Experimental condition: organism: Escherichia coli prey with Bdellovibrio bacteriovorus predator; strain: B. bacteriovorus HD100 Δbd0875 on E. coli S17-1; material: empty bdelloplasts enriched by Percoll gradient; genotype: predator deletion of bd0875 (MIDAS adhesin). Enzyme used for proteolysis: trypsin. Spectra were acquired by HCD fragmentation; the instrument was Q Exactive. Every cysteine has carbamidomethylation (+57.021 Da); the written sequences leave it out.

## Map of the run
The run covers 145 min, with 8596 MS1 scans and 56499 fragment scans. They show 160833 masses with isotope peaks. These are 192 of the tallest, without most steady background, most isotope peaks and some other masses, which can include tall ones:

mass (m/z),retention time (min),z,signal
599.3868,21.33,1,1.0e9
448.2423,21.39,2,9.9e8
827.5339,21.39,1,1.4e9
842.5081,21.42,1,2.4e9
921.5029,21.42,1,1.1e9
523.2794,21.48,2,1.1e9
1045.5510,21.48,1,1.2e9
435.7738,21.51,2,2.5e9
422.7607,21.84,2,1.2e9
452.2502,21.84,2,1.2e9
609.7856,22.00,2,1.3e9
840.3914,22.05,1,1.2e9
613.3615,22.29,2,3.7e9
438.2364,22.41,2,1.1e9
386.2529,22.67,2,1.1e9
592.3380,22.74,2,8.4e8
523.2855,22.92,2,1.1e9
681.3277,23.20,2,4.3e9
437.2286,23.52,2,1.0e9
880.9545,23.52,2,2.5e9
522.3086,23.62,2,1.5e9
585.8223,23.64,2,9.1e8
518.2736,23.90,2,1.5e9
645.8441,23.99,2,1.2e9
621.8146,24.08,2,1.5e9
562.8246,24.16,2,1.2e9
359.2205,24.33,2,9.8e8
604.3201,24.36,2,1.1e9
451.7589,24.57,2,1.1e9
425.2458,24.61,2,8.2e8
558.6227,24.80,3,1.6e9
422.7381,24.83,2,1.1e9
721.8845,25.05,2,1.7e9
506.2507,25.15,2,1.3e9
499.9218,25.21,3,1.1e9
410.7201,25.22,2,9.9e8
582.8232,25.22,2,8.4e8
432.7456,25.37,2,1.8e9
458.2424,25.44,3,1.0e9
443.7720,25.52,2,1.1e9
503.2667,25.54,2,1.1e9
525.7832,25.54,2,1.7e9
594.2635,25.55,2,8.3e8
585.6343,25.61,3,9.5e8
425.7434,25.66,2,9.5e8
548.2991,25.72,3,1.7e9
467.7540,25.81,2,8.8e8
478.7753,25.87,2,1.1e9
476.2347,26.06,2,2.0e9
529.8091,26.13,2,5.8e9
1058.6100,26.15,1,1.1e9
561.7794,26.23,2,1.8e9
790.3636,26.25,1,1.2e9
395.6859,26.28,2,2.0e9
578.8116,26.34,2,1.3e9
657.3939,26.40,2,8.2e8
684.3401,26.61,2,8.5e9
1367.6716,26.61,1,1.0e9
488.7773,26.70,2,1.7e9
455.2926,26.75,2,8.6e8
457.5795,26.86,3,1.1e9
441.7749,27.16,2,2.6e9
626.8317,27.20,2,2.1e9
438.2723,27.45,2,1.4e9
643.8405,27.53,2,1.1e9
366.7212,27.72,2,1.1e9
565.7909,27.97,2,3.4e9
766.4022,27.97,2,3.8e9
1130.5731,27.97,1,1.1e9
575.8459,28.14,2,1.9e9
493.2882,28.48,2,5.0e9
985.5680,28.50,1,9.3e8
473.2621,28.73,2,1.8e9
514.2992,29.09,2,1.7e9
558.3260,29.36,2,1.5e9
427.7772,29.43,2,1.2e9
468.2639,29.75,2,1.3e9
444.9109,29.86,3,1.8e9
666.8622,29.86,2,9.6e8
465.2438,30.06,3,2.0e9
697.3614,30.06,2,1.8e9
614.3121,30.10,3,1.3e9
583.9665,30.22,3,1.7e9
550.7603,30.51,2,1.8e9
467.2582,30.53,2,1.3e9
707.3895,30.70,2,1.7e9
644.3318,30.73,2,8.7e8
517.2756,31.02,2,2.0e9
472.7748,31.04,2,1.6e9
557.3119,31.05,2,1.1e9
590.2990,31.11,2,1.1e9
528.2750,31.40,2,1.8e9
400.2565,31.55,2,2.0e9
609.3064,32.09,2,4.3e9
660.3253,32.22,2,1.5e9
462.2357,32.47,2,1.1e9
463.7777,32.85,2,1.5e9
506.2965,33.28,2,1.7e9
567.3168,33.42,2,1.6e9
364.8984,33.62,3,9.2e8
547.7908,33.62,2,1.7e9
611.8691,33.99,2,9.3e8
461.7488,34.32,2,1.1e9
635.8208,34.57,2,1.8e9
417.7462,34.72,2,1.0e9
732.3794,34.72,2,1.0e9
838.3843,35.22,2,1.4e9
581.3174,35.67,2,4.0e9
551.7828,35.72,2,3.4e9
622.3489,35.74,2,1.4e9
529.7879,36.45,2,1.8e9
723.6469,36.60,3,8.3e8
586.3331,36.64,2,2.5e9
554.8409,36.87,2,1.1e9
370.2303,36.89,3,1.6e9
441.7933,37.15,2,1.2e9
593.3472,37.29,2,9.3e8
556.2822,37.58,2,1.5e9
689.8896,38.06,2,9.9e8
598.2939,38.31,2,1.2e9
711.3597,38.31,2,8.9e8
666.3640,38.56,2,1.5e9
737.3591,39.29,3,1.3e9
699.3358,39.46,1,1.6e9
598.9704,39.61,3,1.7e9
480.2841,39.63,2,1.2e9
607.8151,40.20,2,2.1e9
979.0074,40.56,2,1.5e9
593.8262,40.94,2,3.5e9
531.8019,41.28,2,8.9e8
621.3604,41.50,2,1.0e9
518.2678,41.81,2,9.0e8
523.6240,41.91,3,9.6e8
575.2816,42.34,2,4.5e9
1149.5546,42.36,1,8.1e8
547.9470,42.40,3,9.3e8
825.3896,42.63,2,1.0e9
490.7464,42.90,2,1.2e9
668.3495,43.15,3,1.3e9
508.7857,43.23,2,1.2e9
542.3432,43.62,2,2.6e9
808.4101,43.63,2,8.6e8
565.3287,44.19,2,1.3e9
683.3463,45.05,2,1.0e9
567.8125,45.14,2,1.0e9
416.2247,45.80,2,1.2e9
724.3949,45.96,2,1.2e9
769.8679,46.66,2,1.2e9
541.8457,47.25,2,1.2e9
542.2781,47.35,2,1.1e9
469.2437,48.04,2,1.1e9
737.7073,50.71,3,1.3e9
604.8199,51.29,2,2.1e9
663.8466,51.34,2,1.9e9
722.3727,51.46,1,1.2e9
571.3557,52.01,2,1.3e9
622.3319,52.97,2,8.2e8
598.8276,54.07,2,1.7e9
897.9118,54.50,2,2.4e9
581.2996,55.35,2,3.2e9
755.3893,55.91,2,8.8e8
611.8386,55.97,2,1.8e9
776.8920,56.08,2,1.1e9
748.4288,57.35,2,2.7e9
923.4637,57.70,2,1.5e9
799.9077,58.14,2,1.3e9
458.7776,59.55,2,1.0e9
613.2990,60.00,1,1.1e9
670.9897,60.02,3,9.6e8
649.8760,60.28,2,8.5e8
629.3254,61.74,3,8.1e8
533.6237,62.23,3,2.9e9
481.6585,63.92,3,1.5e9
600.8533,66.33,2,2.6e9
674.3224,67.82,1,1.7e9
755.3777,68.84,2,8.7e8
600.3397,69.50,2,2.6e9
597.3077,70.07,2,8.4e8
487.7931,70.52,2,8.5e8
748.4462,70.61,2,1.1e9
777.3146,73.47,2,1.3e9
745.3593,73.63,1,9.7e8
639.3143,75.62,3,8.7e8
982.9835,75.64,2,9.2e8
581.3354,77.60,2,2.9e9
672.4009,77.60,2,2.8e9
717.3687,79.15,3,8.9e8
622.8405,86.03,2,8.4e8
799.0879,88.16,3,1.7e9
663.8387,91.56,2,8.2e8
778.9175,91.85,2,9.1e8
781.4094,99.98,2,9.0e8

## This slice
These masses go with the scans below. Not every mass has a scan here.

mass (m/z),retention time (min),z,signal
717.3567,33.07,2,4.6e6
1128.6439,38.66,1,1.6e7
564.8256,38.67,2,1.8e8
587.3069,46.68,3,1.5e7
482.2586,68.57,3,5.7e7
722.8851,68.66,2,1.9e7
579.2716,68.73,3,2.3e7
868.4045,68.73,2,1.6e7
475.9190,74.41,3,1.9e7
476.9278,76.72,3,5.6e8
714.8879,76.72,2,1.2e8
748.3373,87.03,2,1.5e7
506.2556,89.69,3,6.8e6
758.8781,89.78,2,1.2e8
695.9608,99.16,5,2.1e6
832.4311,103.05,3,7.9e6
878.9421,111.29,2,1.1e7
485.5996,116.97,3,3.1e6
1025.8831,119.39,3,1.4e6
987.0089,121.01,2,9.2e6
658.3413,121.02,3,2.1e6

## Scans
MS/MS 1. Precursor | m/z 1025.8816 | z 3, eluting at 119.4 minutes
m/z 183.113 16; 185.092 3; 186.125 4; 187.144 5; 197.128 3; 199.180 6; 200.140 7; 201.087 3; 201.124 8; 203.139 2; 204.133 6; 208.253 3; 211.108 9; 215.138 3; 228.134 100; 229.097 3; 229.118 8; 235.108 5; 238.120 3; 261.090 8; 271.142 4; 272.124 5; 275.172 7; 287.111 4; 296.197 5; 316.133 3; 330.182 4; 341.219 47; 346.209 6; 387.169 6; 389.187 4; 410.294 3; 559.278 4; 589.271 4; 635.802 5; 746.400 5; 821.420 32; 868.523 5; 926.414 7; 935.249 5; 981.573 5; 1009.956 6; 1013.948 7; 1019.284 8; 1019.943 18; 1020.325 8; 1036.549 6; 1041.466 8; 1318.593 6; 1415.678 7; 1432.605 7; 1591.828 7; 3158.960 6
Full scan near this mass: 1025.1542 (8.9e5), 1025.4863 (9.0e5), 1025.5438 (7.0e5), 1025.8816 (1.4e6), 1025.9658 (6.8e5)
First choice: LNLIPSMASIQTTLVNNEVSKPLFDMAK as its M+1 isotope [60%]; else other [40%]
Fragment assignments: 185.092 -> int. PS | 187.144 -> int. TL-CO | 197.128 -> int. TL-H2O | 200.140 -> a2 | 201.124 -> y2-NH3 | 211.108 -> b2-NH3 | 215.138 -> int. TL | 228.134 -> b2 | 229.118 -> int. EV | 316.133 -> int. PSM | 341.219 -> b3 | 387.169 -> int. PSMA | 821.420 -> y7 | 1036.549 -> y9 | 1591.828 -> y14

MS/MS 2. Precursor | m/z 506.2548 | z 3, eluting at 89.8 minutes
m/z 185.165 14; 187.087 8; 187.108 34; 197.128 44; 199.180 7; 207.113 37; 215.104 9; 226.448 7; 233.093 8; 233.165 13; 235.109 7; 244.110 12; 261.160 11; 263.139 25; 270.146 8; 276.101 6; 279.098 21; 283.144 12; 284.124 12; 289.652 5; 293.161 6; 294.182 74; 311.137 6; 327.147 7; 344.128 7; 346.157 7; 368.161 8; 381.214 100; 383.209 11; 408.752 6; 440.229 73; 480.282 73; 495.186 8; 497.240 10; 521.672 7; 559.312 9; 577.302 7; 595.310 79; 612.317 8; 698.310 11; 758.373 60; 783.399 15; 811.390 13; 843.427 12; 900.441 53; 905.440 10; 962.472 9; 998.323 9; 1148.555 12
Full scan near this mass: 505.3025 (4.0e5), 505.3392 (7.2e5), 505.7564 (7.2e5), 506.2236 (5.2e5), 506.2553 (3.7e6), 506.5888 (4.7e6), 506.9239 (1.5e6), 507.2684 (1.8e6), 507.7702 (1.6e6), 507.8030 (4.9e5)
First choice: TAPVWGFYDVSFK [99%]
Fragment assignments: 187.108 -> int. VS | 197.128 -> int. PV | 207.113 -> int. SF-CO | 215.104 -> int. DV | 235.109 -> int. SF | 244.110 -> int. WG | 270.146 -> b3 | 279.098 -> int. YD | 294.182 -> y2 | 368.161 -> int. GFY | 381.214 -> y3 | 383.209 -> int. PVW | 440.229 -> int. PVWG | 480.282 -> y4 | 577.302 -> y5-H2O | 595.310 -> y5 | 612.317 -> b6 | 758.373 -> y6 | 905.440 -> y7 | 962.472 -> y8 | 1148.555 -> y9

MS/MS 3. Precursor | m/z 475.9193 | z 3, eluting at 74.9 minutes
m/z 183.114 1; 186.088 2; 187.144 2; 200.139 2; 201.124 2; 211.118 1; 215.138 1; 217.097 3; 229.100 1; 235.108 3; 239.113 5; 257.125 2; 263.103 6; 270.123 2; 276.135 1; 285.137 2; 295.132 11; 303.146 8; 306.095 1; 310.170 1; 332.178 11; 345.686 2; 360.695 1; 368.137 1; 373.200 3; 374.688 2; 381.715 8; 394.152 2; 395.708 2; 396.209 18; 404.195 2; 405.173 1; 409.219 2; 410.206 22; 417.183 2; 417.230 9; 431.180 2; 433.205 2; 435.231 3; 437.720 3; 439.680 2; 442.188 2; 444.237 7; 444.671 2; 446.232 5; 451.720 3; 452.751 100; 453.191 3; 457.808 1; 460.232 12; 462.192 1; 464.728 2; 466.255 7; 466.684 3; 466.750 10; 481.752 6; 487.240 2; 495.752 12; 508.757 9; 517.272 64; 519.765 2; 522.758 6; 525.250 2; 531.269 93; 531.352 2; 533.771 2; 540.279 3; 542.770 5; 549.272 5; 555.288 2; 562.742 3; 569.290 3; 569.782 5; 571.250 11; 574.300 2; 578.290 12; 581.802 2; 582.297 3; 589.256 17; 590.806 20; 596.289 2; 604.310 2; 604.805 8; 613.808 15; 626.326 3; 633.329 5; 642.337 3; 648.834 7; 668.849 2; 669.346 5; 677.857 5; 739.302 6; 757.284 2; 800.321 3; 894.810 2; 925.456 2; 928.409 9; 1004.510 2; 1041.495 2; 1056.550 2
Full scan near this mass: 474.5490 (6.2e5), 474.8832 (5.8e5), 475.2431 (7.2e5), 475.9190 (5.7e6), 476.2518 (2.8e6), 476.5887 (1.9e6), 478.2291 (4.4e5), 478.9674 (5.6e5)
First choice: unknown

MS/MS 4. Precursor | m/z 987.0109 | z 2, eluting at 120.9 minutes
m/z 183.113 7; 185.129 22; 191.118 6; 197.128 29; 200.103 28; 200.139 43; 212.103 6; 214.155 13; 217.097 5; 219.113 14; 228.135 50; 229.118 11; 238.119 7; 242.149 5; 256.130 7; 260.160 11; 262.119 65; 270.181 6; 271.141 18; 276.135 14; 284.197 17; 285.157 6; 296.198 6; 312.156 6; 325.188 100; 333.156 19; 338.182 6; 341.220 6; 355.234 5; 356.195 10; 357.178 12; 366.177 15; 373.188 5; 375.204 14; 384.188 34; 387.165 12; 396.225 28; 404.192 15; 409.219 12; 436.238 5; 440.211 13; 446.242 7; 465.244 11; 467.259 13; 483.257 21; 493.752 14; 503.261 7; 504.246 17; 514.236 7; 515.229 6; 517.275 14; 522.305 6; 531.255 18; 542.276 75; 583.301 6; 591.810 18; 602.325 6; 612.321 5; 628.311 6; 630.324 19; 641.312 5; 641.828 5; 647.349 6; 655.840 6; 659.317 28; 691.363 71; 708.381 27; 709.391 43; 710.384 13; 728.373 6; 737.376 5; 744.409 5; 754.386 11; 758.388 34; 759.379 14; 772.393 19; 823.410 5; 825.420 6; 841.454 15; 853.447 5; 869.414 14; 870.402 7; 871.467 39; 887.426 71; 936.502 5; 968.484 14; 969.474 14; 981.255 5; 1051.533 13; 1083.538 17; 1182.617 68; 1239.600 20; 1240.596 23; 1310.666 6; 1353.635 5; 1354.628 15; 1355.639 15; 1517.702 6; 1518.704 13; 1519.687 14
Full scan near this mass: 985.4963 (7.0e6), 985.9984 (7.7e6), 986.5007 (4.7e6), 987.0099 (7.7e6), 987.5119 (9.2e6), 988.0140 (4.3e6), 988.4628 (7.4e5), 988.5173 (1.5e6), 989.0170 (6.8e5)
First choice: VPGTQFQLDPVQAAFNIGA [98%]
Fragment assignments: 197.128 -> b2 | 242.149 -> y3-H2O | 260.160 -> y3 | 356.195 -> y4-H2O | 357.178 -> y4-NH3 | 465.244 -> b5-H2O | 483.257 -> b5 | 504.246 -> y5-NH3 | 602.325 -> a6 | 612.321 -> b6-H2O | 630.324 -> b6 | 758.388 -> b7 | 871.467 -> b8 | 968.484 -> b9-H2O | 969.474 -> b9-NH3 | 1083.538 -> b10 | 1182.617 -> b11 | 1310.666 -> b12

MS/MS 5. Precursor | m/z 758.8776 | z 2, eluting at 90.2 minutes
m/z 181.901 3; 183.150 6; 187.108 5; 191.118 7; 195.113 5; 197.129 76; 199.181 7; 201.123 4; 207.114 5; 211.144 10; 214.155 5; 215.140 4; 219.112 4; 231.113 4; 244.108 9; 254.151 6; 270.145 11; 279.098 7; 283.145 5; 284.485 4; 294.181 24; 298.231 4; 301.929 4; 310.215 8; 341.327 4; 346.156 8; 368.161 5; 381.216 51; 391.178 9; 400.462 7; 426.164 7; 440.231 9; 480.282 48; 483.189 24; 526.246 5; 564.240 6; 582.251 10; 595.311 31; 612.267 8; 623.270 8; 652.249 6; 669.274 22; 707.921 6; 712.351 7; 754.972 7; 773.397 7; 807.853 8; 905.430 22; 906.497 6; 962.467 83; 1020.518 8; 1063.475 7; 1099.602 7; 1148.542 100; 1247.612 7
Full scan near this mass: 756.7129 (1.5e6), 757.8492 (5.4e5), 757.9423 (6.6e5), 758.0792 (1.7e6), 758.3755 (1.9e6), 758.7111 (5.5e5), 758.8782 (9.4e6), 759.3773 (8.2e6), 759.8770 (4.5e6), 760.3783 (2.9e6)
Same neutral mass as scan 2, at another charge and at about the same time. Recurring here: that scan's b3, y2, y3, y4, y5, y7, y8 and y9.
First choice: TAPVWGFYDVSFK [99%]
Fragment assignments: 187.108 -> int. VS | 197.129 -> int. PV | 244.108 -> int. WG | 270.145 -> b3 | 279.098 -> int. YD | 294.181 -> y2 | 368.161 -> int. GFY | 381.216 -> y3 | 391.178 -> int. WGF | 426.164 -> int. FYD | 440.231 -> int. PVWG | 480.282 -> y4 | 483.189 -> int. GFYD | 595.311 -> y5 | 905.430 -> y7 | 962.467 -> y8 | 1148.542 -> y9 | 1247.612 -> y10

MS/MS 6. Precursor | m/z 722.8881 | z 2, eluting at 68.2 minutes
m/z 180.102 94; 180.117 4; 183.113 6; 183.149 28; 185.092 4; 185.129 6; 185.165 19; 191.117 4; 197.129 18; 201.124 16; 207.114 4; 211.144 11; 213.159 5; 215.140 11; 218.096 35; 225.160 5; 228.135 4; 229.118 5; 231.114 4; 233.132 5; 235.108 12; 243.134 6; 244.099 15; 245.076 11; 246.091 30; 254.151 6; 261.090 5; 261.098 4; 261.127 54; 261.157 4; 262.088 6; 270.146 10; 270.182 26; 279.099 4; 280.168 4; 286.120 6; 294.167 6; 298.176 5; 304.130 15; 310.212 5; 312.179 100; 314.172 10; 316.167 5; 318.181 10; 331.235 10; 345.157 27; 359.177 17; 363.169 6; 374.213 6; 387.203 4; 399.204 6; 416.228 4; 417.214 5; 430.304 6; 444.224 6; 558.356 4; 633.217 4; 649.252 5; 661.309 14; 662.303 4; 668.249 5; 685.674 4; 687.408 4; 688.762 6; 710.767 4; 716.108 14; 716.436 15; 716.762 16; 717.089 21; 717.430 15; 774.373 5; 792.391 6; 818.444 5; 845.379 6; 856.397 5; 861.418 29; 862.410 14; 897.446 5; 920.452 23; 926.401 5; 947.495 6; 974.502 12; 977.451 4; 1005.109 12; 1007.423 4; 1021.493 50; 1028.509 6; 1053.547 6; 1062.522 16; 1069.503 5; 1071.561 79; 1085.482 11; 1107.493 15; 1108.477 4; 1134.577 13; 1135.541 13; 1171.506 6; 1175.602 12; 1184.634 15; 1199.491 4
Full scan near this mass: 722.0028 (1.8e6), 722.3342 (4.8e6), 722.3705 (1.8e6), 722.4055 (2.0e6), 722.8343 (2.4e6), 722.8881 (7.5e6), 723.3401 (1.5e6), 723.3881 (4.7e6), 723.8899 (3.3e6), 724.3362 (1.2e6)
First choice: LM(ox)LPISLSFDHR [99%]
Fragment assignments: 197.129 -> b2-CH4SO | 233.132 -> a2 | 261.127 -> b2 | 280.168 -> int. PIS-H2O | 294.167 -> y2-H2O | 298.176 -> int. PIS | 310.212 -> b3-CH4SO | 312.179 -> y2 | 374.213 -> b3 | 661.309 -> y5 | 861.418 -> y7 | 974.502 -> y8 | 1053.547 -> y9-H2O | 1071.561 -> y9 | 1184.634 -> y10

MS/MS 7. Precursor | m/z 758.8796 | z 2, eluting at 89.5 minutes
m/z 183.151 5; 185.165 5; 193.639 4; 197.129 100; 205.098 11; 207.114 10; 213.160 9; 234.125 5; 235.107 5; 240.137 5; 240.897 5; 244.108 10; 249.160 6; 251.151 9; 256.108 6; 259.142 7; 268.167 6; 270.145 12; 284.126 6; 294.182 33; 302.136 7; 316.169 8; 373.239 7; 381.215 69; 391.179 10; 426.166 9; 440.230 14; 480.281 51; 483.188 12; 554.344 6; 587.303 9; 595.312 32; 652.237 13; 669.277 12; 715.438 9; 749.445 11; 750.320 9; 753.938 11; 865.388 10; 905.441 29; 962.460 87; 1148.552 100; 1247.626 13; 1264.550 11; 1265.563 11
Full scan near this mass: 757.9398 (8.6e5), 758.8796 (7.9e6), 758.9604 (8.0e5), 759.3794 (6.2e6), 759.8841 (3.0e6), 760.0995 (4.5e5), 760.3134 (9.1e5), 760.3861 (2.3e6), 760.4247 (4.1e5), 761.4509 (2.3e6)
Same neutral mass as scan 2, in a different charge state and at about the same time. Recurring here: that scan's b3, y2, y3, y4, y5, y7, y8 and y9.
First choice: TAPVWGFYDVSFK [99%]
Fragment assignments: 197.129 -> int. PV | 205.098 -> int. GF | 207.114 -> int. SF-CO | 235.107 -> int. SF | 244.108 -> int. WG | 268.167 -> int. APV | 270.145 -> b3 | 284.126 -> int. DVS-H2O | 294.182 -> y2 | 302.136 -> int. DVS | 381.215 -> y3 | 391.179 -> int. WGF | 426.166 -> int. FYD | 440.230 -> int. PVWG | 480.281 -> y4 | 483.188 -> int. GFYD | 587.303 -> int. PVWGF | 595.312 -> y5 | 905.441 -> y7 | 962.460 -> y8 | 1148.552 -> y9 | 1247.626 -> y10

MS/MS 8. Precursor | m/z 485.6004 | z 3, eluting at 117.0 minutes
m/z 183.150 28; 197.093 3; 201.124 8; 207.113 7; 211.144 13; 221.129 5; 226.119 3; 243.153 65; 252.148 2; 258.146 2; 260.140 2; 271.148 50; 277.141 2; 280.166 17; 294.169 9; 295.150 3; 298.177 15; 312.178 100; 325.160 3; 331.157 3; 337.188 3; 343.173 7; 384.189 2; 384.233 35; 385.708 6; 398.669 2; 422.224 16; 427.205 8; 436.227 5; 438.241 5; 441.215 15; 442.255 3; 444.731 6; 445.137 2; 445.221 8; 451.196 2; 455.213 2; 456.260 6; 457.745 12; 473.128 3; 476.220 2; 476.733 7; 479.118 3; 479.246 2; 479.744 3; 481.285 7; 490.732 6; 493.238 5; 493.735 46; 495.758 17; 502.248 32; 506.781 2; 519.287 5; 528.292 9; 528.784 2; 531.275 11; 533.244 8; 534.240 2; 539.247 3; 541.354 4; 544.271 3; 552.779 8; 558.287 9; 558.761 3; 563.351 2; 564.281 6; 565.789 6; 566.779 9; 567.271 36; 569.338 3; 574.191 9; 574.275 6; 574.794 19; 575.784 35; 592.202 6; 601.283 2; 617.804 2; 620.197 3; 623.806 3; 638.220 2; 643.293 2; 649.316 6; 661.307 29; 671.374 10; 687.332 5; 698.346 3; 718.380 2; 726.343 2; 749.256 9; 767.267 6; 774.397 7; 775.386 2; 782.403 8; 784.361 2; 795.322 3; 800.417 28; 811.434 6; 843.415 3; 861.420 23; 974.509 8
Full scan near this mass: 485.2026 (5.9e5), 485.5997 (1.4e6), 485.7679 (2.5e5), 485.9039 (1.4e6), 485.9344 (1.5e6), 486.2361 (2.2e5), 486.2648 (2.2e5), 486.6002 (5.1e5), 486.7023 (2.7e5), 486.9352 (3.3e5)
Relative to scan 6, the neutral mass is about 10.02 Da heavier. Shared peaks include scan 6's y2, y5, y7 and y8. Moved by the same mass: that scan's b2 to 271.148, b3 to 384.233.
First choice: (+26)-LMLPISLSFDHR [85%]; else other [15%]
Fragment assignments: 243.153 -> a2 | 271.148 -> b2 | 280.166 -> int. PIS-H2O | 294.169 -> y2-H2O | 295.150 -> y2-NH3 | 298.177 -> int. PIS | 312.178 -> y2 | 331.157 -> y5 2+ | 384.233 -> b3 | 427.205 -> y3 | 479.246 -> y8-NH3 2+ | 479.744 -> y8-NH3 2+ iso1 | 481.285 -> b4 | 574.275 -> y4 | 643.293 -> y5-H2O | 661.307 -> y5 | 774.397 -> y6 | 843.415 -> y7-H2O | 861.420 -> y7 | 974.509 -> y8

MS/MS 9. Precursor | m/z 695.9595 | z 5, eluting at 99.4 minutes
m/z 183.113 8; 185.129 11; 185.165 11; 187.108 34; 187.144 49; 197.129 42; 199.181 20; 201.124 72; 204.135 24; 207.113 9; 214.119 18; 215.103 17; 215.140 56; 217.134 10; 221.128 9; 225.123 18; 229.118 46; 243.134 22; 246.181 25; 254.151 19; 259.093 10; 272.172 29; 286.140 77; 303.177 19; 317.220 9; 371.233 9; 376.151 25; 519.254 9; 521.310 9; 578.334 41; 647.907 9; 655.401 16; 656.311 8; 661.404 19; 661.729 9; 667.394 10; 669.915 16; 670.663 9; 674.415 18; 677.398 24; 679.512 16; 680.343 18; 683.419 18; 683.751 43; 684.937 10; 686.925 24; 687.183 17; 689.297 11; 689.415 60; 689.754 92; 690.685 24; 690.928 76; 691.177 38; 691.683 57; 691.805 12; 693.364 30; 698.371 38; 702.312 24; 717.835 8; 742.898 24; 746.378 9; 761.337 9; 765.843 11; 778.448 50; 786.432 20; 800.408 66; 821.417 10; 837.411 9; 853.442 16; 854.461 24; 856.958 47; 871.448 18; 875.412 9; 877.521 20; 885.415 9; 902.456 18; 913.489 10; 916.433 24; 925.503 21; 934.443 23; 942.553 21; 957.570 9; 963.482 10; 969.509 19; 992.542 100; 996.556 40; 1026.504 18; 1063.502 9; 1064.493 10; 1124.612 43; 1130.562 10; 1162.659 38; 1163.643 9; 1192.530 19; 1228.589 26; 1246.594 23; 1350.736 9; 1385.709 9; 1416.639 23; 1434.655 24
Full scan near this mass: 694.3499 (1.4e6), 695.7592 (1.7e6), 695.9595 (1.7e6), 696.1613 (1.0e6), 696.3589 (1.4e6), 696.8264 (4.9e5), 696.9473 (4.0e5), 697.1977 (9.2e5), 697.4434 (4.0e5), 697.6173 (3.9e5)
First choice: ELEETIRPYDMGITLLDVNFQAARPPEEVK as its M+2 isotope [99%]
Fragment assignments: 215.140 -> a2 | 225.123 -> b2-H2O | 243.134 -> b2 | 246.181 -> y2 | 376.151 -> int. PYD | 693.364 -> y12 2+ | 698.371 -> y6 | 717.835 -> b12 2+ | 742.898 -> y13 2+ | 800.408 -> y14 2+ | 853.442 -> b7-H2O | 854.461 -> y7 | 856.958 -> y15 2+ | 871.448 -> b7 | 913.489 -> y16 2+ | 925.503 -> y8 | 996.556 -> y9 | 1124.612 -> y10 | 1228.589 -> b10-H2O | 1246.594 -> b10 | 1385.709 -> y12 | 1416.639 -> b12-H2O | 1434.655 -> b12

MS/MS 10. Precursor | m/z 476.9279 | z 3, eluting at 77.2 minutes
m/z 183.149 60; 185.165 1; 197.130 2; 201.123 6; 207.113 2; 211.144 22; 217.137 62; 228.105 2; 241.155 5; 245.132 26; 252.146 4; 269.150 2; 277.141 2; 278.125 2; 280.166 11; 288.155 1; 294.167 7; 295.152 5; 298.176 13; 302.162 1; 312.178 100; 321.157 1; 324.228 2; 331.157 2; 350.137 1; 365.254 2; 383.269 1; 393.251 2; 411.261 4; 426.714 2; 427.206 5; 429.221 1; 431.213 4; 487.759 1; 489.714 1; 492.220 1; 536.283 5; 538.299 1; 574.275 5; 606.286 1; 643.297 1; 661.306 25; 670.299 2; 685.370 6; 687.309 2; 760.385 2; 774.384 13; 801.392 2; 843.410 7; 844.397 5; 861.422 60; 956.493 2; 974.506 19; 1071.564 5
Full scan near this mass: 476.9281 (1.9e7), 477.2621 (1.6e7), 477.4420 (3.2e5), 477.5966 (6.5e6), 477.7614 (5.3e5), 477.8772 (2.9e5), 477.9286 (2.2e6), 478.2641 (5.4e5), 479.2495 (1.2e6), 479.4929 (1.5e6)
Compared with scan 6, the neutral mass is about 16.00 Da lighter. The peaks in common include that scan's y2, y5, y7, y8 and y9. Moved by the same mass: scan 6's b2 to 245.132.
First choice: LMLPISLSFDHR [99%]
Fragment assignments: 183.149 -> int. LP-CO | 201.123 -> int. IS | 211.144 -> int. LP | 217.137 -> a2 | 245.132 -> b2 | 280.166 -> int. PIS-H2O | 288.155 -> int. SLS | 294.167 -> y2-H2O | 295.152 -> y2-NH3 | 298.176 -> int. PIS | 312.178 -> y2 | 324.228 -> int. LPI | 331.157 -> y5 2+ | 350.137 -> int. SFD | 411.261 -> int. LPIS | 427.206 -> y3 | 431.213 -> y7 2+ | 487.759 -> y8 2+ | 536.283 -> y9 2+ | 574.275 -> y4 | 643.297 -> y5-H2O | 661.306 -> y5 | 774.384 -> y6 | 843.410 -> y7-H2O | 844.397 -> y7-NH3 | 861.422 -> y7 | 956.493 -> y8-H2O | 974.506 -> y8 | 1071.564 -> y9

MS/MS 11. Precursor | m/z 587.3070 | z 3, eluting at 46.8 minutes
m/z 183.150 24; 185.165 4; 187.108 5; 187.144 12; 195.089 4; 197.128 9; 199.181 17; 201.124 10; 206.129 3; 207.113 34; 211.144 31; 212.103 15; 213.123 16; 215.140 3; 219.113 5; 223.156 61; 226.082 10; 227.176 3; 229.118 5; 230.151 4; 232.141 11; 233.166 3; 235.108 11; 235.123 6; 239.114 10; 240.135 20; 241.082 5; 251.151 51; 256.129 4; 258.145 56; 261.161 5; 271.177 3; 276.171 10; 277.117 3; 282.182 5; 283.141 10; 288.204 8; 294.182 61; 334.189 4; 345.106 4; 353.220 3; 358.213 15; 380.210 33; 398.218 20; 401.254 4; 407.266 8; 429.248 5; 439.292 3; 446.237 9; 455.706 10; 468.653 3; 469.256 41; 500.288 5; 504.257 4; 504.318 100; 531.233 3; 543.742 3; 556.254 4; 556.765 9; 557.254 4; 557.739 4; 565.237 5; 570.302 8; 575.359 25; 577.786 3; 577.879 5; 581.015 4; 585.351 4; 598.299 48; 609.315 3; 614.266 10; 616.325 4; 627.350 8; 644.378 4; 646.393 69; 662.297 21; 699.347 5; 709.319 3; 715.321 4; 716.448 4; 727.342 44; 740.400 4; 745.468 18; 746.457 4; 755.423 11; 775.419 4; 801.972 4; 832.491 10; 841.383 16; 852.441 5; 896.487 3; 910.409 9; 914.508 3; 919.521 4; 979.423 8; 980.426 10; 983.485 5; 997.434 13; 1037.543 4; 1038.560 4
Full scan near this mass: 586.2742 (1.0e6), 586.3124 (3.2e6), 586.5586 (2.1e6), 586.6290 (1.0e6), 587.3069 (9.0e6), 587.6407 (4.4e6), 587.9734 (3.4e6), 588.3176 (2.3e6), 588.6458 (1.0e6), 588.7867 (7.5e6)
First choice: HIFAEENSSVAAPLFK [99%]
Fragment assignments: 183.150 -> int. PL-CO | 187.108 -> int. SV | 211.144 -> int. PL | 219.113 -> int. FA | 223.156 -> a2 | 233.166 -> int. IF-CO | 240.135 -> int. AAP | 251.151 -> b2 | 258.145 -> int. SVA | 261.161 -> int. IF | 276.171 -> y2-H2O | 282.182 -> int. APL | 294.182 -> y2 | 353.220 -> int. AAPL | 358.213 -> int. PLF | 380.210 -> b3-H2O | 398.218 -> b3 | 407.266 -> y3 | 429.248 -> int. APLF | 455.706 -> b8-H2O 2+ | 469.256 -> b4 | 504.318 -> y4 | 570.302 -> a5 | 575.359 -> y5 | 598.299 -> b5 | 646.393 -> y6 | 699.347 -> a6 | 727.342 -> b6 | 745.468 -> y7 | 832.491 -> y8 | 841.383 -> b7 | 910.409 -> b8-H2O | 919.521 -> y9 | 997.434 -> b9-H2O

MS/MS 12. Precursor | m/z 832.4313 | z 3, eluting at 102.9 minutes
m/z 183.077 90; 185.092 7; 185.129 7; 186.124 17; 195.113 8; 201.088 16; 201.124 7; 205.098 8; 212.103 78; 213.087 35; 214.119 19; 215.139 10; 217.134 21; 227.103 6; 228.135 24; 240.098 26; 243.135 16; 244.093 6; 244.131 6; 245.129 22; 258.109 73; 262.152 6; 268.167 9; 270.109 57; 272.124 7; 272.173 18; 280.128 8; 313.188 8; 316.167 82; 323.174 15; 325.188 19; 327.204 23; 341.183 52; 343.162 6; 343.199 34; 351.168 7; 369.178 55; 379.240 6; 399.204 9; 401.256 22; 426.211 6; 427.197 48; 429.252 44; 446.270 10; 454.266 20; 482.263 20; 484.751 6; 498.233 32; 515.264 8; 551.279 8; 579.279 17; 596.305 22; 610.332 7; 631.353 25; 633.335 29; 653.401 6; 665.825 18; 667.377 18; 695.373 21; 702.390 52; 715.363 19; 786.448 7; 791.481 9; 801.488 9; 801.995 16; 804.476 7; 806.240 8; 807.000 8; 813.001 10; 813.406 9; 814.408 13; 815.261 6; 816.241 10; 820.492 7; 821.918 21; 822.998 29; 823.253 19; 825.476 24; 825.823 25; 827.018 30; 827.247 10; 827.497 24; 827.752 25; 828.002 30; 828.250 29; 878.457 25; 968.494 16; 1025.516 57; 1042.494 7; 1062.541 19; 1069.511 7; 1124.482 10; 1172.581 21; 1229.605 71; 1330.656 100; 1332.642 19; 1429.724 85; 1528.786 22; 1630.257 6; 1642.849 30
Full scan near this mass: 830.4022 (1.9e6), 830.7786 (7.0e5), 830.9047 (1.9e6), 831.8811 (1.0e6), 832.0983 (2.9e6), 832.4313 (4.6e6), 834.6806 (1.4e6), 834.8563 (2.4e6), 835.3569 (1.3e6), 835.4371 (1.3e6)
First choice: EAGLPDGVLNVVTGFGHEAGQALSR as its M+1 isotope [99%]
Fragment assignments: 183.077 -> b2-H2O | 201.088 -> b2 | 240.098 -> b3-H2O | 245.129 -> y2-NH3 | 258.109 -> b3 | 262.152 -> y2 | 268.167 -> int. GLP | 270.109 -> int. PDG | 272.124 -> int. DGV | 313.188 -> int. NVV | 327.204 -> int. VLN | 369.178 -> int. PDGV | 429.252 -> y4-NH3 | 446.270 -> y4 | 482.263 -> int. PDGVL | 484.751 -> y9 2+ | 596.305 -> int. PDGVLN | 631.353 -> y6 | 665.825 -> y13 2+ | 702.390 -> y7 | 715.363 -> y14 2+ | 814.408 -> y8-NH3 | 821.918 -> y16 2+ | 878.457 -> y17 2+ | 968.494 -> y9 | 1025.516 -> y10 | 1062.541 -> y21 2+ | 1172.581 -> y11 | 1229.605 -> y12 | 1330.656 -> y13 | 1429.724 -> y14 | 1528.786 -> y15 | 1642.849 -> y16

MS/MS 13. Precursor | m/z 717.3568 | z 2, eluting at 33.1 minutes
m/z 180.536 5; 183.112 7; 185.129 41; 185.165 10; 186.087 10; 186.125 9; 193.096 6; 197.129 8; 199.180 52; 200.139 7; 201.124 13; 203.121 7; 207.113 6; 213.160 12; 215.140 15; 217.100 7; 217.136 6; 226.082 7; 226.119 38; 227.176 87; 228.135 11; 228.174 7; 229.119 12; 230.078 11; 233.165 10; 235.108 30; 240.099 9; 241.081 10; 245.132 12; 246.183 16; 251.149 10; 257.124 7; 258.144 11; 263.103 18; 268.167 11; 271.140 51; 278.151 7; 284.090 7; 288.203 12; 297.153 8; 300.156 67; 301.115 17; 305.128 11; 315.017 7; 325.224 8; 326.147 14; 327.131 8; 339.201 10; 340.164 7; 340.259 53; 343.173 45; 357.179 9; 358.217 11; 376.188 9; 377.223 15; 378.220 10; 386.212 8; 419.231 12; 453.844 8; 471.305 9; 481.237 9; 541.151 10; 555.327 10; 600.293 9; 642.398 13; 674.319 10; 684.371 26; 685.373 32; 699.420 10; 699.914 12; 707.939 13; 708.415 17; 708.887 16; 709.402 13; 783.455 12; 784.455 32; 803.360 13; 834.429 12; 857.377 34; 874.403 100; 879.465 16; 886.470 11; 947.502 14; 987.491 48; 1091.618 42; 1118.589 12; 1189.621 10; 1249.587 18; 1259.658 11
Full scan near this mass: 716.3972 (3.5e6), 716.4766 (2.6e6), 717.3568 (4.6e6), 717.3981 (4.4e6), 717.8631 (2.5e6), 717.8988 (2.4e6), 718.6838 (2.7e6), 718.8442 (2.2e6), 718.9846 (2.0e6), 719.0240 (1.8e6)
First choice: ALDFIAERENQQ [98%]
Fragment assignments: 185.129 -> b2 | 257.124 -> y2-H2O | 300.156 -> b3 | 376.188 -> int. LDF | 674.319 -> y5 | 803.360 -> y6 | 857.377 -> y7-NH3 | 874.403 -> y7 | 987.491 -> y8 | 1249.587 -> y10

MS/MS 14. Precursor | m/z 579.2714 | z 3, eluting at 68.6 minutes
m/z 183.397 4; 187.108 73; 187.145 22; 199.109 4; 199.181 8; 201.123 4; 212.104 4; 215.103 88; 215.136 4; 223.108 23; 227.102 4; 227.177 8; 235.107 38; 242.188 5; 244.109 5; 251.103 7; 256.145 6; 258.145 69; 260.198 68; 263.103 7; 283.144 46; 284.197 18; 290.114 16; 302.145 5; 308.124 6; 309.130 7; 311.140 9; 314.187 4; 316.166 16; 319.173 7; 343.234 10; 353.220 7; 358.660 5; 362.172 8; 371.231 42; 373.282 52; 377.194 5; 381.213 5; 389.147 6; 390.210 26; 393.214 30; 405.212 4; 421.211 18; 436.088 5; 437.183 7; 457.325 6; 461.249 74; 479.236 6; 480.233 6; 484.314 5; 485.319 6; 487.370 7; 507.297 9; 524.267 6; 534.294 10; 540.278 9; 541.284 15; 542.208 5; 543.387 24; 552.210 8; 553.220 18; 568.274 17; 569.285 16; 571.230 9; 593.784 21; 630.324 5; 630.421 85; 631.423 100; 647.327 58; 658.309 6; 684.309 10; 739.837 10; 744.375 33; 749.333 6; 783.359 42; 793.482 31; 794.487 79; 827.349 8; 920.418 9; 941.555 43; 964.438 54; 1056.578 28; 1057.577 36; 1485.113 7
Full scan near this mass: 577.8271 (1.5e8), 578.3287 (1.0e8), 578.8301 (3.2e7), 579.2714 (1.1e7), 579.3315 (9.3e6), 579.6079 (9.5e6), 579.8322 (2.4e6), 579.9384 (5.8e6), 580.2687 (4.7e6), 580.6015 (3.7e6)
First choice: GISYETATFPWAASGR + a sodium ion in place of a proton (+21.982 Da) (site open) [90%]
Fragment assignments: 258.145 -> b3 | 302.145 -> y3-NH3 | 319.173 -> y3 | 390.210 -> y4 | 393.214 -> a4 | 421.211 -> b4 | 461.249 -> y5 | 647.327 -> y6 | 658.309 -> y12 2+ | 739.837 -> y13 2+ | 744.375 -> y7 | 783.359 -> y14 2+ | 827.349 -> b8-H2O

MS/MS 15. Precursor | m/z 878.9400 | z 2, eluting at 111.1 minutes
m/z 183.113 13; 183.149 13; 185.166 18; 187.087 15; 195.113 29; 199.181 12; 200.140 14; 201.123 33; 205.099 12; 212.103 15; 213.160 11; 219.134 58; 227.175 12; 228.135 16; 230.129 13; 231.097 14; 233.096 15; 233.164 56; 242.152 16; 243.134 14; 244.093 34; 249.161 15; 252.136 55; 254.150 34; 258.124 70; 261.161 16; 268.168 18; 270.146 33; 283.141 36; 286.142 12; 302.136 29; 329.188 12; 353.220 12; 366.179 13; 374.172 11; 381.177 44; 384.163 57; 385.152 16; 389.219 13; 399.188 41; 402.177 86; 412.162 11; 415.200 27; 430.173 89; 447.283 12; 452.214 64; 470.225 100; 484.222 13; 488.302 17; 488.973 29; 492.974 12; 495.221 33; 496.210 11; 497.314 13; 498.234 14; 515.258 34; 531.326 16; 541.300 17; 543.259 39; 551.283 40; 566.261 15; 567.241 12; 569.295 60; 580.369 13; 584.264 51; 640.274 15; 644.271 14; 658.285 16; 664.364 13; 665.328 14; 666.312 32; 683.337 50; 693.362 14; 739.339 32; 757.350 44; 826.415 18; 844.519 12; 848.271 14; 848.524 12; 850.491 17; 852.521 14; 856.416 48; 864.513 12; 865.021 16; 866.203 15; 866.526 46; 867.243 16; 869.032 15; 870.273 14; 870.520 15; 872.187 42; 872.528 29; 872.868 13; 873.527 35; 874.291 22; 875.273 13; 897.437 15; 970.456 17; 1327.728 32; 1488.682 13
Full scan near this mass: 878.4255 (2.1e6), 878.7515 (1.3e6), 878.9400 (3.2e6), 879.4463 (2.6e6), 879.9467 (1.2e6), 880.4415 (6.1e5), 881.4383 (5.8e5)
First choice: GDAWIDVVNPATEAVIS [99%]
Fragment assignments: 201.123 -> y2-H2O | 219.134 -> y2 | 244.093 -> b3 | 402.177 -> a4 | 412.162 -> b4-H2O | 430.173 -> b4 | 543.259 -> b5 | 640.274 -> b6-H2O | 658.285 -> b6 | 739.339 -> b7-H2O | 757.350 -> b7 | 856.416 -> b8 | 970.456 -> b9 | 1327.728 -> y13

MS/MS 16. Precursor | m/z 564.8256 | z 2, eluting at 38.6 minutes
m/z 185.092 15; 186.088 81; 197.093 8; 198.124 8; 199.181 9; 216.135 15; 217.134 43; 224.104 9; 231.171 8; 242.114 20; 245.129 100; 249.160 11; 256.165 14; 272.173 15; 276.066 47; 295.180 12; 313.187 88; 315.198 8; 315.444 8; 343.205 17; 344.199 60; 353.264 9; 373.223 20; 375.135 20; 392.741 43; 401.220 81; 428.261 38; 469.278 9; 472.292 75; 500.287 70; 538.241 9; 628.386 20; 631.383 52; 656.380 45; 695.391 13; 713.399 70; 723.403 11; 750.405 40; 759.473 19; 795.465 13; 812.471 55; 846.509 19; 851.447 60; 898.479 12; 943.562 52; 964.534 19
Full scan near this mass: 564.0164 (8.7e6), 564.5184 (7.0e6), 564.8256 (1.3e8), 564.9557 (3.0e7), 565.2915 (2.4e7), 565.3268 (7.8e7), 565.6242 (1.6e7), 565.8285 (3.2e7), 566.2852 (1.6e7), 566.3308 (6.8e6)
First choice: GQPSKPFVGVL [99%]
Fragment assignments: 186.088 -> b2 | 231.171 -> y2 | 256.165 -> int. VGV | 313.187 -> int. PSK | 344.199 -> int. PFV | 373.223 -> int. KPF | 401.220 -> int. PFVG | 472.292 -> int. KPFV | 500.287 -> int. PFVGV | 631.383 -> y6 | 656.380 -> int. PSKPFV | 759.473 -> y7 | 846.509 -> y8 | 898.479 -> b9 | 943.562 -> y9

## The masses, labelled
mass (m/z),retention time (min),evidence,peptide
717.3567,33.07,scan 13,ALDFIAERENQQ
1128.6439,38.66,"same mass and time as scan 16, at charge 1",GQPSKPFVGVL
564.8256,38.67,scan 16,GQPSKPFVGVL
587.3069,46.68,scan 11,HIFAEENSSVAAPLFK
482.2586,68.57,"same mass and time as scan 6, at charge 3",LM(ox)LPISLSFDHR
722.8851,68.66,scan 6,LM(ox)LPISLSFDHR
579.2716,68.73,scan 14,"GISYETATFPWAASGR and a sodium ion in place of a proton (+21.982 Da), position not fixed by the fragments"
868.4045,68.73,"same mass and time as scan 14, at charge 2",GISYETATFPWAASGR + a sodium ion in place of a proton (+21.982 Da) (site open)
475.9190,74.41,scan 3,not assigned
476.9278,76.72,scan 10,LMLPISLSFDHR
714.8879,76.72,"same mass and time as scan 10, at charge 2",LMLPISLSFDHR
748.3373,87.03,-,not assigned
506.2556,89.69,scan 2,TAPVWGFYDVSFK
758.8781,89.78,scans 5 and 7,TAPVWGFYDVSFK
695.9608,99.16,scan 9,ELEETIRPYDMGITLLDVNFQAARPPEEVK as its M+2 isotope
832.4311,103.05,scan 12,EAGLPDGVLNVVTGFGHEAGQALSR as its M+1 isotope
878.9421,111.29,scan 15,GDAWIDVVNPATEAVIS
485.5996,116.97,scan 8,(+26)-LMLPISLSFDHR
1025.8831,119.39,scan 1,LNLIPSMASIQTTLVNNEVSKPLFDMAK as its M+1 isotope (uncertain)
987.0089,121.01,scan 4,VPGTQFQLDPVQAAFNIGA
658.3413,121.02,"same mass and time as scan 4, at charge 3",VPGTQFQLDPVQAAFNIGA